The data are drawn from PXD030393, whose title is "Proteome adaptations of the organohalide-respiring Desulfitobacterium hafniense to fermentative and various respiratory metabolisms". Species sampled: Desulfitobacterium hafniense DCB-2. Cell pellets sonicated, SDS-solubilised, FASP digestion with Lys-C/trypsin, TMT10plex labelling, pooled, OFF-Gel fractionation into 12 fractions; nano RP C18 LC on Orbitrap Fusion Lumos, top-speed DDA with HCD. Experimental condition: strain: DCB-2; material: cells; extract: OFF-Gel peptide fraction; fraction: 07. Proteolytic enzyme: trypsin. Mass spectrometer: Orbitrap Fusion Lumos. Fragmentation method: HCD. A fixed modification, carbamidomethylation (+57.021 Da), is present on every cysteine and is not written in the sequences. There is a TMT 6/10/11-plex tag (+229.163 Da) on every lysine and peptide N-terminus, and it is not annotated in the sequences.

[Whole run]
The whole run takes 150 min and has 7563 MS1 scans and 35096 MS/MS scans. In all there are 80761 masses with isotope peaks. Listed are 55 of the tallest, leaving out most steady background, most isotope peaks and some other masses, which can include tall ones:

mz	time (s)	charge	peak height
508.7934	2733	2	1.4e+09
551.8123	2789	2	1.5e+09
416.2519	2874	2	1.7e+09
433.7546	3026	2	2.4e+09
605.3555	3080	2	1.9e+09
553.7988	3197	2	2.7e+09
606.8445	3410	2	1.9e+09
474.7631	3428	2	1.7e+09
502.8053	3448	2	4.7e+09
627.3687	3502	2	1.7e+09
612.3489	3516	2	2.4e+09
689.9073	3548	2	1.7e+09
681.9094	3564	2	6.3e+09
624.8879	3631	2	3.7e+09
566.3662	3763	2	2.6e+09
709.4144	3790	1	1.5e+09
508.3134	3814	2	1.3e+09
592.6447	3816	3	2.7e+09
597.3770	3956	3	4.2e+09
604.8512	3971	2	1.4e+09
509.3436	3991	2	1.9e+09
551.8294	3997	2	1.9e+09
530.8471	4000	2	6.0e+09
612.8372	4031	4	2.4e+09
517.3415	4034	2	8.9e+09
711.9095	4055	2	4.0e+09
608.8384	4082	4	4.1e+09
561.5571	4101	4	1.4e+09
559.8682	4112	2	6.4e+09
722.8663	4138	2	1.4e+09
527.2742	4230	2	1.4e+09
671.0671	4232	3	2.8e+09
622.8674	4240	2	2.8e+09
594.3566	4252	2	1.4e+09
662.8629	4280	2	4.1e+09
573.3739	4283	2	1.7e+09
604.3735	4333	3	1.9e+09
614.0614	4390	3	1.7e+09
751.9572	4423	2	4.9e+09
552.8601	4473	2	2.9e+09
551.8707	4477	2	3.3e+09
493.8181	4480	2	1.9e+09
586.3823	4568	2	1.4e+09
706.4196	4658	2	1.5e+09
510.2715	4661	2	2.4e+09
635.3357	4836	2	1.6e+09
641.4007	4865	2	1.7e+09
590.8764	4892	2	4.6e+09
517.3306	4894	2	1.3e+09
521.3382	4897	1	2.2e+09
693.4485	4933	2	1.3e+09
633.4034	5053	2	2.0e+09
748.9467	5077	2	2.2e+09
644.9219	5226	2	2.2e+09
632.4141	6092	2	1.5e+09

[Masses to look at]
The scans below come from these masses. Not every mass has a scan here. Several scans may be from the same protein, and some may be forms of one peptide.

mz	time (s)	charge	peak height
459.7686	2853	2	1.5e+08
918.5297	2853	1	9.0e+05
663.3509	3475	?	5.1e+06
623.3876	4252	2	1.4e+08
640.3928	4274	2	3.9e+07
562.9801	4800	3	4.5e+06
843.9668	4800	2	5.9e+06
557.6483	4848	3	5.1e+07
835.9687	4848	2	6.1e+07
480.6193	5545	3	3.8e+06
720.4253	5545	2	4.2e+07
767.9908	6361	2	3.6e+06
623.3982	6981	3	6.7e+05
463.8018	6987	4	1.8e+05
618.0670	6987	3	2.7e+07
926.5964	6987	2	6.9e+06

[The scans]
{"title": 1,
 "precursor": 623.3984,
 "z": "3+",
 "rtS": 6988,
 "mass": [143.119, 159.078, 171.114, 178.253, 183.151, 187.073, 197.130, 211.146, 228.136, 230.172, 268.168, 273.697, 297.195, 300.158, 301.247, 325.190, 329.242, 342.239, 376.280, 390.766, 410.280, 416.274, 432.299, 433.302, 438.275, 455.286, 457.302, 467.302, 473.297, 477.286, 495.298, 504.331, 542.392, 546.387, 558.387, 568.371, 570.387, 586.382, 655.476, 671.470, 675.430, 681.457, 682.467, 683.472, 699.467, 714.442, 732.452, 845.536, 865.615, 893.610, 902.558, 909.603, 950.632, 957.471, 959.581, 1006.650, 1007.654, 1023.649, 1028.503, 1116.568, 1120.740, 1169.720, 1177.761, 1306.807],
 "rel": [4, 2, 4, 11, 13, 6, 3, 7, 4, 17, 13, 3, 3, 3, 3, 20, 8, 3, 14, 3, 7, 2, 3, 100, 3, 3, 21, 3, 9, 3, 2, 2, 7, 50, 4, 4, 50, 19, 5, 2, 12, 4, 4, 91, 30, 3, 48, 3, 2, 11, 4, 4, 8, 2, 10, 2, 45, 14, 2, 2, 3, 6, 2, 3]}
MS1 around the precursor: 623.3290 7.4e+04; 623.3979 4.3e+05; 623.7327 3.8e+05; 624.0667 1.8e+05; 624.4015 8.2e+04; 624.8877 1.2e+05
Interpretation: VQIIP(ox)LGGLGEIGK
Chance of being right: 55%
From: Ribonuclease J (rnj, B8FQY7), if the peptide is right
Ions assigned:
  143.119 internal LG-CO
  159.078 internal GE-CO
  171.114 internal LG
  187.073 internal GE
  228.136 internal LGG
  230.172 tag ion
  273.697 y3++
  300.158 internal LGE
  301.247 a1+
  329.242 b1+
  376.280 y1+
  416.274 y2-NH3+
  433.302 y2+
  457.302 b2+
  542.392 a3+
  546.387 y3+
  570.387 b3+
  655.476 a4+
  675.430 y4+
  683.472 b4+
  714.442 y5-H2O+
  732.452 y5+
  845.536 y6+
  902.558 y7+
  909.603 b6+
  959.581 y8+
  1023.649 b8+

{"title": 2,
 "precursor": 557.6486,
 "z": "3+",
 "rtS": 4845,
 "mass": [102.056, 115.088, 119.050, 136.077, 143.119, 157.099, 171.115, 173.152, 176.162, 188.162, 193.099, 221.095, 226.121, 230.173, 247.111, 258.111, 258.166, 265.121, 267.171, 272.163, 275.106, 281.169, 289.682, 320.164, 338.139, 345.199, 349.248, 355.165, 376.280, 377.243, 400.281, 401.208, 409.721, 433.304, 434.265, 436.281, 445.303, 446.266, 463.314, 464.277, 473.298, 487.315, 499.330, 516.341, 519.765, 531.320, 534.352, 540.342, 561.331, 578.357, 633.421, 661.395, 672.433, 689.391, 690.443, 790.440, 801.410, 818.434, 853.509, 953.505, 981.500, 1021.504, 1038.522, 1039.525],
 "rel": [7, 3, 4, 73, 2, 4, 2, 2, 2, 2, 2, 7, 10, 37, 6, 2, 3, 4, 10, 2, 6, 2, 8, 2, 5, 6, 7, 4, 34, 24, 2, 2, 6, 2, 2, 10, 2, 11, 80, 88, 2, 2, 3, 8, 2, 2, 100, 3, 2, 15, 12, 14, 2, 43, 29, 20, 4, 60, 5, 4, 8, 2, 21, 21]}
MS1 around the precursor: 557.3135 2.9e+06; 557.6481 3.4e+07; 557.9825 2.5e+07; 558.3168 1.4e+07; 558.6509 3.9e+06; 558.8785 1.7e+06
Interpretation: FSPQEYGVASK
Chance of being right: 99%
From: Extracellular solute-binding protein family 3 (Dhaf_1043, B8FZM9)
Ions assigned:
  102.056 Imm-E
  136.077 Imm-Y
  143.119 internal VA-CO
  157.099 internal GV
  171.115 internal VA
  193.099 internal YG-CO
  221.095 internal YG
  226.121 internal PQ
  230.173 tag ion
  258.111 internal QE
  320.164 internal YGV
  349.248 a1+
  355.165 internal PQE
  376.280 y1+
  377.243 b1+
  436.281 a2+
  445.303 y2-H2O+
  446.266 b2-H2O+
  463.314 y2+
  464.277 b2+
  516.341 y3-H2O+
  534.352 y3+
  561.331 b3+
  633.421 y4+
  661.395 a4+
  672.433 y5-H2O+
  689.391 b4+
  690.443 y5+
  790.440 a5+
  801.410 b5-NH3+
  818.434 b5+
  853.509 y6+
  953.505 a6+
  981.500 b6+
  1021.504 b7-NH3+
  1038.522 b7+
  1039.525 b7+ isotope

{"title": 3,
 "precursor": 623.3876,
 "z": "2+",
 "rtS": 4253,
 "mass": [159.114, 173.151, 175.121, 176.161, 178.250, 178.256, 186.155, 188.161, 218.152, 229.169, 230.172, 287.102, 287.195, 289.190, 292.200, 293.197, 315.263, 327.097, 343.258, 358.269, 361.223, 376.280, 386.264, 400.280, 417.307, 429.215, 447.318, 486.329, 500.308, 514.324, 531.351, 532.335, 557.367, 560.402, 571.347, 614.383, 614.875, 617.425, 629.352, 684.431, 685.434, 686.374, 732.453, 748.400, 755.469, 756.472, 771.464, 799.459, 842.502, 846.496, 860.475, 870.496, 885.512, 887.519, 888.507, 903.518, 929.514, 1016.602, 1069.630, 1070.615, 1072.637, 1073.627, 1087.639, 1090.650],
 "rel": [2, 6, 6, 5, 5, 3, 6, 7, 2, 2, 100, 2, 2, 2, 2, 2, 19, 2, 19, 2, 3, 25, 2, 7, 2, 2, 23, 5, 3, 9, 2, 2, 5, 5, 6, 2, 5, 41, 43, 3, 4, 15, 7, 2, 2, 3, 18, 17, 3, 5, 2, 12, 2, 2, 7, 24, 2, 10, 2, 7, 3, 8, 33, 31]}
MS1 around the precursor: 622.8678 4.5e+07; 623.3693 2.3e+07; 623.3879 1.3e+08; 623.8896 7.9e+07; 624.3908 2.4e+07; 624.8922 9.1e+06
Interpretation: LGNDGLAK
Chance of being right: 99%
From: Extracellular solute-binding protein family 3 (Dhaf_1043, B8FZM9)
Ions assigned:
  230.172 tag ion
  287.102 internal GND
  315.263 a1+
  343.258 b1+
  358.269 y1-H2O+
  376.280 y1+
  400.280 b2+
  447.318 y2+
  486.329 a3+
  514.324 b3+
  560.402 y3+
  614.383 precursor-H2O++
  614.875 precursor-NH3++
  617.425 y4+
  629.352 b4+
  686.374 b5+
  732.453 y5+
  771.464 a6+
  799.459 b6+
  842.502 a7+
  846.496 y6+
  870.496 b7+
  885.512 y7-H2O+
  903.518 y7+
Apparently also in the isolation window: GVNALAESVR (2+, m/z 622.87): y1+ 175.121, y3+ 361.223, b2+ 386.264, b3+ 500.308, b4+ 571.347, b5+ 684.431, b6+ 755.469, b9+ 1070.615

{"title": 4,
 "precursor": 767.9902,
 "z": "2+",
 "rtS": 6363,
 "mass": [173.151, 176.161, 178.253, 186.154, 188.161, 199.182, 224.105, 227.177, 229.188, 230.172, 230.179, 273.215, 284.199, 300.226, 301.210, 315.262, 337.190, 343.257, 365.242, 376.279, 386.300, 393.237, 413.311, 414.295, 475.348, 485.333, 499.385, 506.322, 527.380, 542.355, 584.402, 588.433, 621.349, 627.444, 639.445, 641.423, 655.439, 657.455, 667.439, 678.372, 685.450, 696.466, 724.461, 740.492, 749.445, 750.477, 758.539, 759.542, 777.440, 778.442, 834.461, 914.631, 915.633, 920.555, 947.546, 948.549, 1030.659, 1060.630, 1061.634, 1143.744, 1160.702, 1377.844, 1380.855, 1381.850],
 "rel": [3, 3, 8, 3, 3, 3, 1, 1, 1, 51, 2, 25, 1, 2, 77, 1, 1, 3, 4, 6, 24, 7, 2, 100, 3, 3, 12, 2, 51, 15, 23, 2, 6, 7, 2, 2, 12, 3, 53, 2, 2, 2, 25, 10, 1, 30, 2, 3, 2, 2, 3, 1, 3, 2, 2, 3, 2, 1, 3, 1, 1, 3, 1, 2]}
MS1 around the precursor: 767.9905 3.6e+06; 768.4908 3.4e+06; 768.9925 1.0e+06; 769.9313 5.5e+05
Interpretation: YIDGVGLLVK
Chance of being right: 90%
From: Extracellular solute-binding protein family 3 (Dhaf_1043, B8FZM9)
Ions assigned:
  230.172 tag ion
  365.242 a1+
  376.279 y1+
  393.237 b1+
  475.348 y2+
  506.322 b2+
  588.433 y3+
  621.349 b3+
  678.372 b4+
  749.445 a5+
  758.539 y5+
  777.440 b5+
  834.461 b6+
  914.631 y7+
  947.546 b7+
  1060.630 b8+

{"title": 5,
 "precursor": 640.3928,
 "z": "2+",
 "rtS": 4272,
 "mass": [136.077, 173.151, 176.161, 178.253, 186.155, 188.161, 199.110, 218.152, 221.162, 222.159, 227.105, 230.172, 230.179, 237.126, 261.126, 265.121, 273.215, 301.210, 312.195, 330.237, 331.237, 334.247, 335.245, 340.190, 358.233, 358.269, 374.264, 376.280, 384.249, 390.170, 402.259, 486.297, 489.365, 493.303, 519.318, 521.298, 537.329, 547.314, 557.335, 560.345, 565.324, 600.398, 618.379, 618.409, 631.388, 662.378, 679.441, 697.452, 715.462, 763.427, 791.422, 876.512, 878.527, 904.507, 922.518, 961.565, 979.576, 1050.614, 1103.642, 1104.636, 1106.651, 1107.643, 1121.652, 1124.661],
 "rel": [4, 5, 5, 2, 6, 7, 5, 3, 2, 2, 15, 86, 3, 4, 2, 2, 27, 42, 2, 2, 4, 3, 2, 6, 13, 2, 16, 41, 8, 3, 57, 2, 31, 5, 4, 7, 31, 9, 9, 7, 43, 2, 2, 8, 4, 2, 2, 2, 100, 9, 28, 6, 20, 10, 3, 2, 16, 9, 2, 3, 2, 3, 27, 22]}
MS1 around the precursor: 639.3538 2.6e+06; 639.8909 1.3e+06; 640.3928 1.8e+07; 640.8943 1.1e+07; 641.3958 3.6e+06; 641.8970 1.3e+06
Interpretation: ATYPEIK
Chance of being right: 99%
From: Extracellular solute-binding protein family 3 (Dhaf_1043, B8FZM9)
Ions assigned:
  136.077 Imm-Y
  199.110 internal PE-CO
  227.105 internal PE
  230.172 tag ion
  237.126 internal TY-CO
  261.126 internal YP
  265.121 internal TY
  273.215 a1+
  301.210 b1+
  340.190 internal PEI
  358.233 y4++
  358.269 y1-H2O+
  374.264 a2+
  376.280 y1+
  384.249 b2-H2O+
  390.170 internal YPE
  402.259 b2+
  489.365 y2+
  537.329 a3+
  547.314 b3-H2O+
  565.324 b3+
  600.398 y3-H2O+
  618.409 y3+
  631.388 precursor-H2O++
  662.378 b4+
  697.452 y4-H2O+
  715.462 y4+
  763.427 a5+
  791.422 b5+
  876.512 a6+
  878.527 y5+
  904.507 b6+
  961.565 y6-H2O+
  979.576 y6+

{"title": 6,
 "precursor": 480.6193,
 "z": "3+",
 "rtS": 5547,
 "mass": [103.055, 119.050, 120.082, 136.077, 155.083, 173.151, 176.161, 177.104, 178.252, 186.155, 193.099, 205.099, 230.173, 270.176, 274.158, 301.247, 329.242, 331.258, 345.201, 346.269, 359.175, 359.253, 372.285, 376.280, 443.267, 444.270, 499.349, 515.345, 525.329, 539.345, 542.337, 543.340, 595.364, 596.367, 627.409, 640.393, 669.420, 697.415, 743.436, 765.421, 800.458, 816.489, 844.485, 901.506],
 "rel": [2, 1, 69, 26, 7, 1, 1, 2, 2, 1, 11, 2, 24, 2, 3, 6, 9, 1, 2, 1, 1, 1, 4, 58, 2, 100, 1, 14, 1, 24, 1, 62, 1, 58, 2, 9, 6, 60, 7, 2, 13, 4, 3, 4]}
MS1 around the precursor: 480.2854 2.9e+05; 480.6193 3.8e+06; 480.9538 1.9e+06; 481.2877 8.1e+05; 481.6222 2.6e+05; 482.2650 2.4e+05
Interpretation: VDVPGFGYK
Chance of being right: 99%
From: Extracellular solute-binding protein family 3 (Dhaf_1043, B8FZM9)
Ions assigned:
  120.082 Imm-F
  136.077 Imm-Y
  155.083 internal PG
  177.104 internal GF-CO
  205.099 internal GF
  230.173 tag ion
  270.176 y2++
  301.247 a1+
  329.242 b1+
  359.175 internal PGFG
  359.253 y1-NH3+
  376.280 y1+
  444.270 b2+
  515.345 a3+
  525.329 b3-H2O+
  539.345 y2+
  543.340 b3+
  596.367 y3+
  640.393 b4+
  669.420 a5+
  697.415 b5+
  743.436 y4+
  800.458 y5+
  816.489 a6+
  844.485 b6+
  901.506 b7+

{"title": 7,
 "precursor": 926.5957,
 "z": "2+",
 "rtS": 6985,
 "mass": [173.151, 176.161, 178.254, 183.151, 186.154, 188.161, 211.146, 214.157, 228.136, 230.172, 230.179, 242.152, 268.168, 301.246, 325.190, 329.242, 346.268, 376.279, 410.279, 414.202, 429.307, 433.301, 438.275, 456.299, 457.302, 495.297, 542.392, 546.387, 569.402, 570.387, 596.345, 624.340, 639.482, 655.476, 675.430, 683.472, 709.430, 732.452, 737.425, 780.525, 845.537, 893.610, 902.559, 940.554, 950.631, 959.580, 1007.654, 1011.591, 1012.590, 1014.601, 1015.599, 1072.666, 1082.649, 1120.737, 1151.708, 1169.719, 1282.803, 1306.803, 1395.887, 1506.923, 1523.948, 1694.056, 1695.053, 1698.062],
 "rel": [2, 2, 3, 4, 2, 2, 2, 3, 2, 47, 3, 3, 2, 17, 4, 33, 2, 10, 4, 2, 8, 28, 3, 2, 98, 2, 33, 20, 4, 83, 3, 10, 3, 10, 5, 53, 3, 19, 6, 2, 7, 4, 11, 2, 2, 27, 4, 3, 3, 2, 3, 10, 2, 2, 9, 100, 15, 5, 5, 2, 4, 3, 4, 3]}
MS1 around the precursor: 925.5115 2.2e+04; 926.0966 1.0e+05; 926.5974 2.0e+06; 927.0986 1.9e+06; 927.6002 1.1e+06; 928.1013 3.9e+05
Interpretation: VQIIPLGGLGEIGK
Chance of being right: 99%
From: Ribonuclease J (rnj, B8FQY7)
Ions assigned:
  183.151 internal IP-CO
  211.146 internal IP
  214.157 internal QI-CO
  228.136 internal LGG
  230.172 tag ion
  242.152 internal QI
  268.168 internal PLG
  301.246 a1+
  325.190 internal PLGG
  329.242 b1+
  376.279 y1+
  429.307 a2+
  433.301 y2+
  438.275 internal PLGGL
  457.302 b2+
  495.297 internal PLGGLG
  542.392 a3+
  546.387 y3+
  570.387 b3+
  655.476 a4+
  675.430 y4+
  683.472 b4+
  732.452 y5+
  780.525 b5+
  845.537 y6+
  893.610 b6+
  902.559 y7+
  950.631 b7+
  959.580 y8+
  1007.654 b8+
  1072.666 y9+
  1120.737 b9+
  1151.708 y10-H2O+
  1169.719 y10+
  1282.803 y11+
  1306.803 b11+
  1395.887 y12+
  1506.923 y13-NH3+
  1523.948 y13+

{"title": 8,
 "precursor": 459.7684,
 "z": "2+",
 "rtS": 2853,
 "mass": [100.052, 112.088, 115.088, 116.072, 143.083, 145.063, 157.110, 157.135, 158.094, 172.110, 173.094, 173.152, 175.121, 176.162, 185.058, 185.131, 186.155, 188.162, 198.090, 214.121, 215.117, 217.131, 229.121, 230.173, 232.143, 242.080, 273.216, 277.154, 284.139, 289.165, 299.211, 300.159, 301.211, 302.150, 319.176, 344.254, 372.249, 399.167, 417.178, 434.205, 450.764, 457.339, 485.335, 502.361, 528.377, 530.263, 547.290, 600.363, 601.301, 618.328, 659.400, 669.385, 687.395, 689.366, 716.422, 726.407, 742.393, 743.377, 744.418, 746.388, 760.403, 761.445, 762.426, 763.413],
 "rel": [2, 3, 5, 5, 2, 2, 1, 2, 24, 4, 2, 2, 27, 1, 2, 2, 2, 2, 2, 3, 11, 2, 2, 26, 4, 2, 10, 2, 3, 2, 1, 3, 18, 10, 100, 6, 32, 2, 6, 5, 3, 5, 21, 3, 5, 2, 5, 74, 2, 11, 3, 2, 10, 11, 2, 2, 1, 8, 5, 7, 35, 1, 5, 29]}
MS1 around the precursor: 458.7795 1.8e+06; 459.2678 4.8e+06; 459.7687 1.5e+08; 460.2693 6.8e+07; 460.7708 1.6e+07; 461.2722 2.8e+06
Interpretation: AALDSGR
Chance of being right: 99%
From: Extracellular solute-binding protein family 3 (Dhaf_1043, B8FZM9)
Ions assigned:
  112.088 Imm-R-NH3
  145.063 internal SG
  157.110 y1-H2O+
  157.135 internal AL-CO
  158.094 y1-NH3+
  175.121 y1+
  185.131 internal AL
  215.117 y2-NH3+
  229.121 internal LD
  230.173 tag ion
  232.143 y2+
  273.216 a1+
  300.159 internal ALD
  301.211 b1+
  302.150 y3-NH3+
  319.176 y3+
  344.254 a2+
  372.249 b2+
  417.178 y4-NH3+
  434.205 y4+
  450.764 precursor-H2O++
  457.339 a3+
  485.335 b3+
  530.263 y5-NH3+
  547.290 y5+
  600.363 b4+
  601.301 y6-NH3+
  618.328 y6+
  659.400 a5+
  669.385 b5-H2O+
  687.395 b5+
  716.422 a6+
  726.407 b6-H2O+
  744.418 b6+

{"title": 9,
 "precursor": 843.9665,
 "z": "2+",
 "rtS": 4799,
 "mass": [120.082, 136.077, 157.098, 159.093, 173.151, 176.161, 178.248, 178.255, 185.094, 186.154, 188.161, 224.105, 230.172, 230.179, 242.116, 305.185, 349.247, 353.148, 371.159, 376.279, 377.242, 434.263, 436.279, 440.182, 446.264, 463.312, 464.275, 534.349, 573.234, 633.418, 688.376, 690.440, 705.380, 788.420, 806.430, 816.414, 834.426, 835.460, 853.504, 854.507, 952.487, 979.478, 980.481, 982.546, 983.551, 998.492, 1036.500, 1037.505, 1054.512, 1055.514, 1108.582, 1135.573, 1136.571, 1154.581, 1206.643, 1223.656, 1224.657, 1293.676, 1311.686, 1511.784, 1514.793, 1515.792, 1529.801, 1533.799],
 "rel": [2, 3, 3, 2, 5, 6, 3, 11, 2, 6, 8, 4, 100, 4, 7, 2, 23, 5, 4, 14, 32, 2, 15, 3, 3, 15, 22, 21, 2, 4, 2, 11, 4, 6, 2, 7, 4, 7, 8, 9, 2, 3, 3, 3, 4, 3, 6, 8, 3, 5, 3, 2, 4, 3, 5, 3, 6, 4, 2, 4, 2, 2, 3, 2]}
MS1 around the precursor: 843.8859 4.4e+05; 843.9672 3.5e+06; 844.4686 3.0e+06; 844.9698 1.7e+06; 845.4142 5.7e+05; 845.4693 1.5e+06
Compared with scan 2, this peptide measures about 15.99 Da heavier. Shared peaks include scan 2's b1+, b2+, y1+, y2+, y3+, y4+, y5+ and y6+. Shifted by that mass: scan 2's b4+ to 705.380, b5+ to 834.426, b7+ to 1054.512.
Interpretation: FSP(ox)QEYGVASK
Chance of being right: 70%
From: Extracellular solute-binding protein family 3 (Dhaf_1043, B8FZM9), if the peptide is right
Ions assigned:
  120.082 Imm-F
  136.077 Imm-Y
  157.098 internal GV
  230.172 tag ion
  242.116 internal P(ox)Q
  349.247 a1+
  353.148 internal P(ox)QE-H2O
  371.159 internal P(ox)QE
  376.279 y1+
  377.242 b1+
  436.279 a2+
  446.264 b2-H2O+
  463.312 y2+
  464.275 b2+
  534.349 y3+
  633.418 y4+
  690.440 y5+
  705.380 b4+
  806.430 a5+
  816.414 b5-H2O+
  834.426 b5+
  835.460 precursor-NH3++
  853.504 y6+
  854.507 y6+ isotope
  979.478 b6-H2O+
  980.481 b6-H2O+ isotope
  982.546 y7+
  1036.500 b7-H2O+
  1054.512 b7+
  1135.573 b8-H2O+
  1223.656 y9+

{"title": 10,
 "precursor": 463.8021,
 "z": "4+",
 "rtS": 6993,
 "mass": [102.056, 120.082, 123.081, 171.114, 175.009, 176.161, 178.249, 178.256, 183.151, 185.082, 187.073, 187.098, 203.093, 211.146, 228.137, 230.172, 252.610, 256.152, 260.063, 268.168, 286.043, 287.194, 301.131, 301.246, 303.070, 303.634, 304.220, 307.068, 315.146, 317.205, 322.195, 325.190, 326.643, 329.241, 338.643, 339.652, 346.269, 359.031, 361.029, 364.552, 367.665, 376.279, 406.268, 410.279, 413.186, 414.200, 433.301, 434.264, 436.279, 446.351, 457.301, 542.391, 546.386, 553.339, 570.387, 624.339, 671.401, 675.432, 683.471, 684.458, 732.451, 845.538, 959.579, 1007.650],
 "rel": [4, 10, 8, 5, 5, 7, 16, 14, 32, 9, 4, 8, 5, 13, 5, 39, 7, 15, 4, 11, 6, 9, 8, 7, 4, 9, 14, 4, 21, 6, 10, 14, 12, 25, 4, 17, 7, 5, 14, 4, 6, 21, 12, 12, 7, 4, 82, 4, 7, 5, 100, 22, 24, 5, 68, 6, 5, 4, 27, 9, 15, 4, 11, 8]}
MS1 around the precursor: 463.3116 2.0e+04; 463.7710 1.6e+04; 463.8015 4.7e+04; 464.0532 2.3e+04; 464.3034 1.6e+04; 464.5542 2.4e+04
Same neutral mass as scan 7, in a different charge state and at about the same time. Recurring here: that scan's b8+, y1+, y2+, y3+, y4+, y5+, y6+ and y8+.
Interpretation: VQIIPLGGLGEIGK
Chance of being right: 99%
From: Ribonuclease J (rnj, B8FQY7)
Ions assigned:
  102.056 Imm-E
  171.114 internal LG
  183.151 internal IP-CO
  187.073 internal GE
  211.146 internal IP
  228.137 internal LGG
  230.172 tag ion
  268.168 internal PLG
  301.246 a1+
  325.190 internal PLGG
  329.241 b1+
  376.279 y1+
  433.301 y2+
  457.301 b2+
  542.391 a3+
  546.386 y3+
  570.387 b3+
  675.432 y4+
  683.471 b4+
  732.451 y5+
  845.538 y6+
  959.579 y8+
  1007.650 b8+

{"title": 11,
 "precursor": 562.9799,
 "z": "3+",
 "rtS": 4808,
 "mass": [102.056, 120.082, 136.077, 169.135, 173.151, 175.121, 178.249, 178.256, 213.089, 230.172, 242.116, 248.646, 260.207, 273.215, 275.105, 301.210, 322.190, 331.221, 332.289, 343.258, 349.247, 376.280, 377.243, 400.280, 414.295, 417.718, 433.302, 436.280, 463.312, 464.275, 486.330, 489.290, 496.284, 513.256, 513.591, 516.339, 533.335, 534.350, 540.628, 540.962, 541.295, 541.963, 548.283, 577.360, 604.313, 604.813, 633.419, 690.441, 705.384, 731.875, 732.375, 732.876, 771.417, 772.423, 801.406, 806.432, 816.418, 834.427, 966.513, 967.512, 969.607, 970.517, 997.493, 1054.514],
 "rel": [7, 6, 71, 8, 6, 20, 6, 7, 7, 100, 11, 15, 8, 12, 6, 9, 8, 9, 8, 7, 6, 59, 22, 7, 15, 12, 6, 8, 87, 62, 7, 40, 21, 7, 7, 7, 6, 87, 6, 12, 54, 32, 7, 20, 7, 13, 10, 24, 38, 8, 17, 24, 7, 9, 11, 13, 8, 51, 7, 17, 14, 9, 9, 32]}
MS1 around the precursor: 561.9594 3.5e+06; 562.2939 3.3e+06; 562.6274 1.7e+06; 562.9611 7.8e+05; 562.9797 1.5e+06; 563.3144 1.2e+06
Relative to scan 2, this peptide measures about 15.99 Da heavier. The peaks in common include that scan's b1+, b2+, y1+, y2+, y3+, y4+ and y5+. Shifted by that mass: scan 2's b4+ to 705.384, b5+ to 834.427, b6+ to 997.493, b7+ to 1054.514.
Interpretation: FSP(ox)QEYGVASK
Chance of being right: 75%
From: Extracellular solute-binding protein family 3 (Dhaf_1043, B8FZM9), if the peptide is right
Ions assigned:
  102.056 Imm-E
  120.082 Imm-F
  136.077 Imm-Y
  230.172 tag ion
  242.116 internal P(ox)Q
  349.247 a1+
  376.280 y1+
  377.243 b1+
  436.280 a2+
  463.312 y2+
  464.275 b2+
  516.339 y3-H2O+
  534.350 y3+
  633.419 y4+
  690.441 y5+
  705.384 b4+
  806.432 a5+
  816.418 b5-H2O+
  834.427 b5+
  997.493 b6+
  1054.514 b7+

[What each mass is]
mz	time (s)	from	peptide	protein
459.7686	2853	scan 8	AALDSGR	Extracellular solute-binding protein family 3 (B8FZM9)
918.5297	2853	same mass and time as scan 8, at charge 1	AALDSGR	Extracellular solute-binding protein family 3 (B8FZM9)
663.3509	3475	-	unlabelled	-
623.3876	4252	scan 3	LGNDGLAK	Extracellular solute-binding protein family 3 (B8FZM9)
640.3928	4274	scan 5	ATYPEIK	Extracellular solute-binding protein family 3 (B8FZM9)
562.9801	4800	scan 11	FSP(ox)QEYGVASK (uncertain)	Extracellular solute-binding protein family 3 (B8FZM9), if the peptide is right
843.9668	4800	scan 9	FSP(ox)QEYGVASK (uncertain)	Extracellular solute-binding protein family 3 (B8FZM9), if the peptide is right
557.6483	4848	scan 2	FSPQEYGVASK	Extracellular solute-binding protein family 3 (B8FZM9)
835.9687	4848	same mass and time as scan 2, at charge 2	FSPQEYGVASK	Extracellular solute-binding protein family 3 (B8FZM9)
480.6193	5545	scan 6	VDVPGFGYK	Extracellular solute-binding protein family 3 (B8FZM9)
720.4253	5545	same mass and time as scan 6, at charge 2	VDVPGFGYK	Extracellular solute-binding protein family 3 (B8FZM9)
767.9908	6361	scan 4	YIDGVGLLVK	Extracellular solute-binding protein family 3 (B8FZM9)
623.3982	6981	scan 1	VQIIP(ox)LGGLGEIGK (uncertain)	rnj, if the peptide is right
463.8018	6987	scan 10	VQIIPLGGLGEIGK	rnj
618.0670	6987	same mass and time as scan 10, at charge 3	VQIIPLGGLGEIGK	rnj
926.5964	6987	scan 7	VQIIPLGGLGEIGK	rnj

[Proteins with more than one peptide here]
- Scans 2, 3, 4, 5, 6 and 8: 6 peptides of Extracellular solute-binding protein family 3 (Dhaf_1043, B8FZM9). These scans cover residues 63-71, 143-152, 197-210 and 236-254 of its 278 residues. Scans 9 and 11 may belong here too.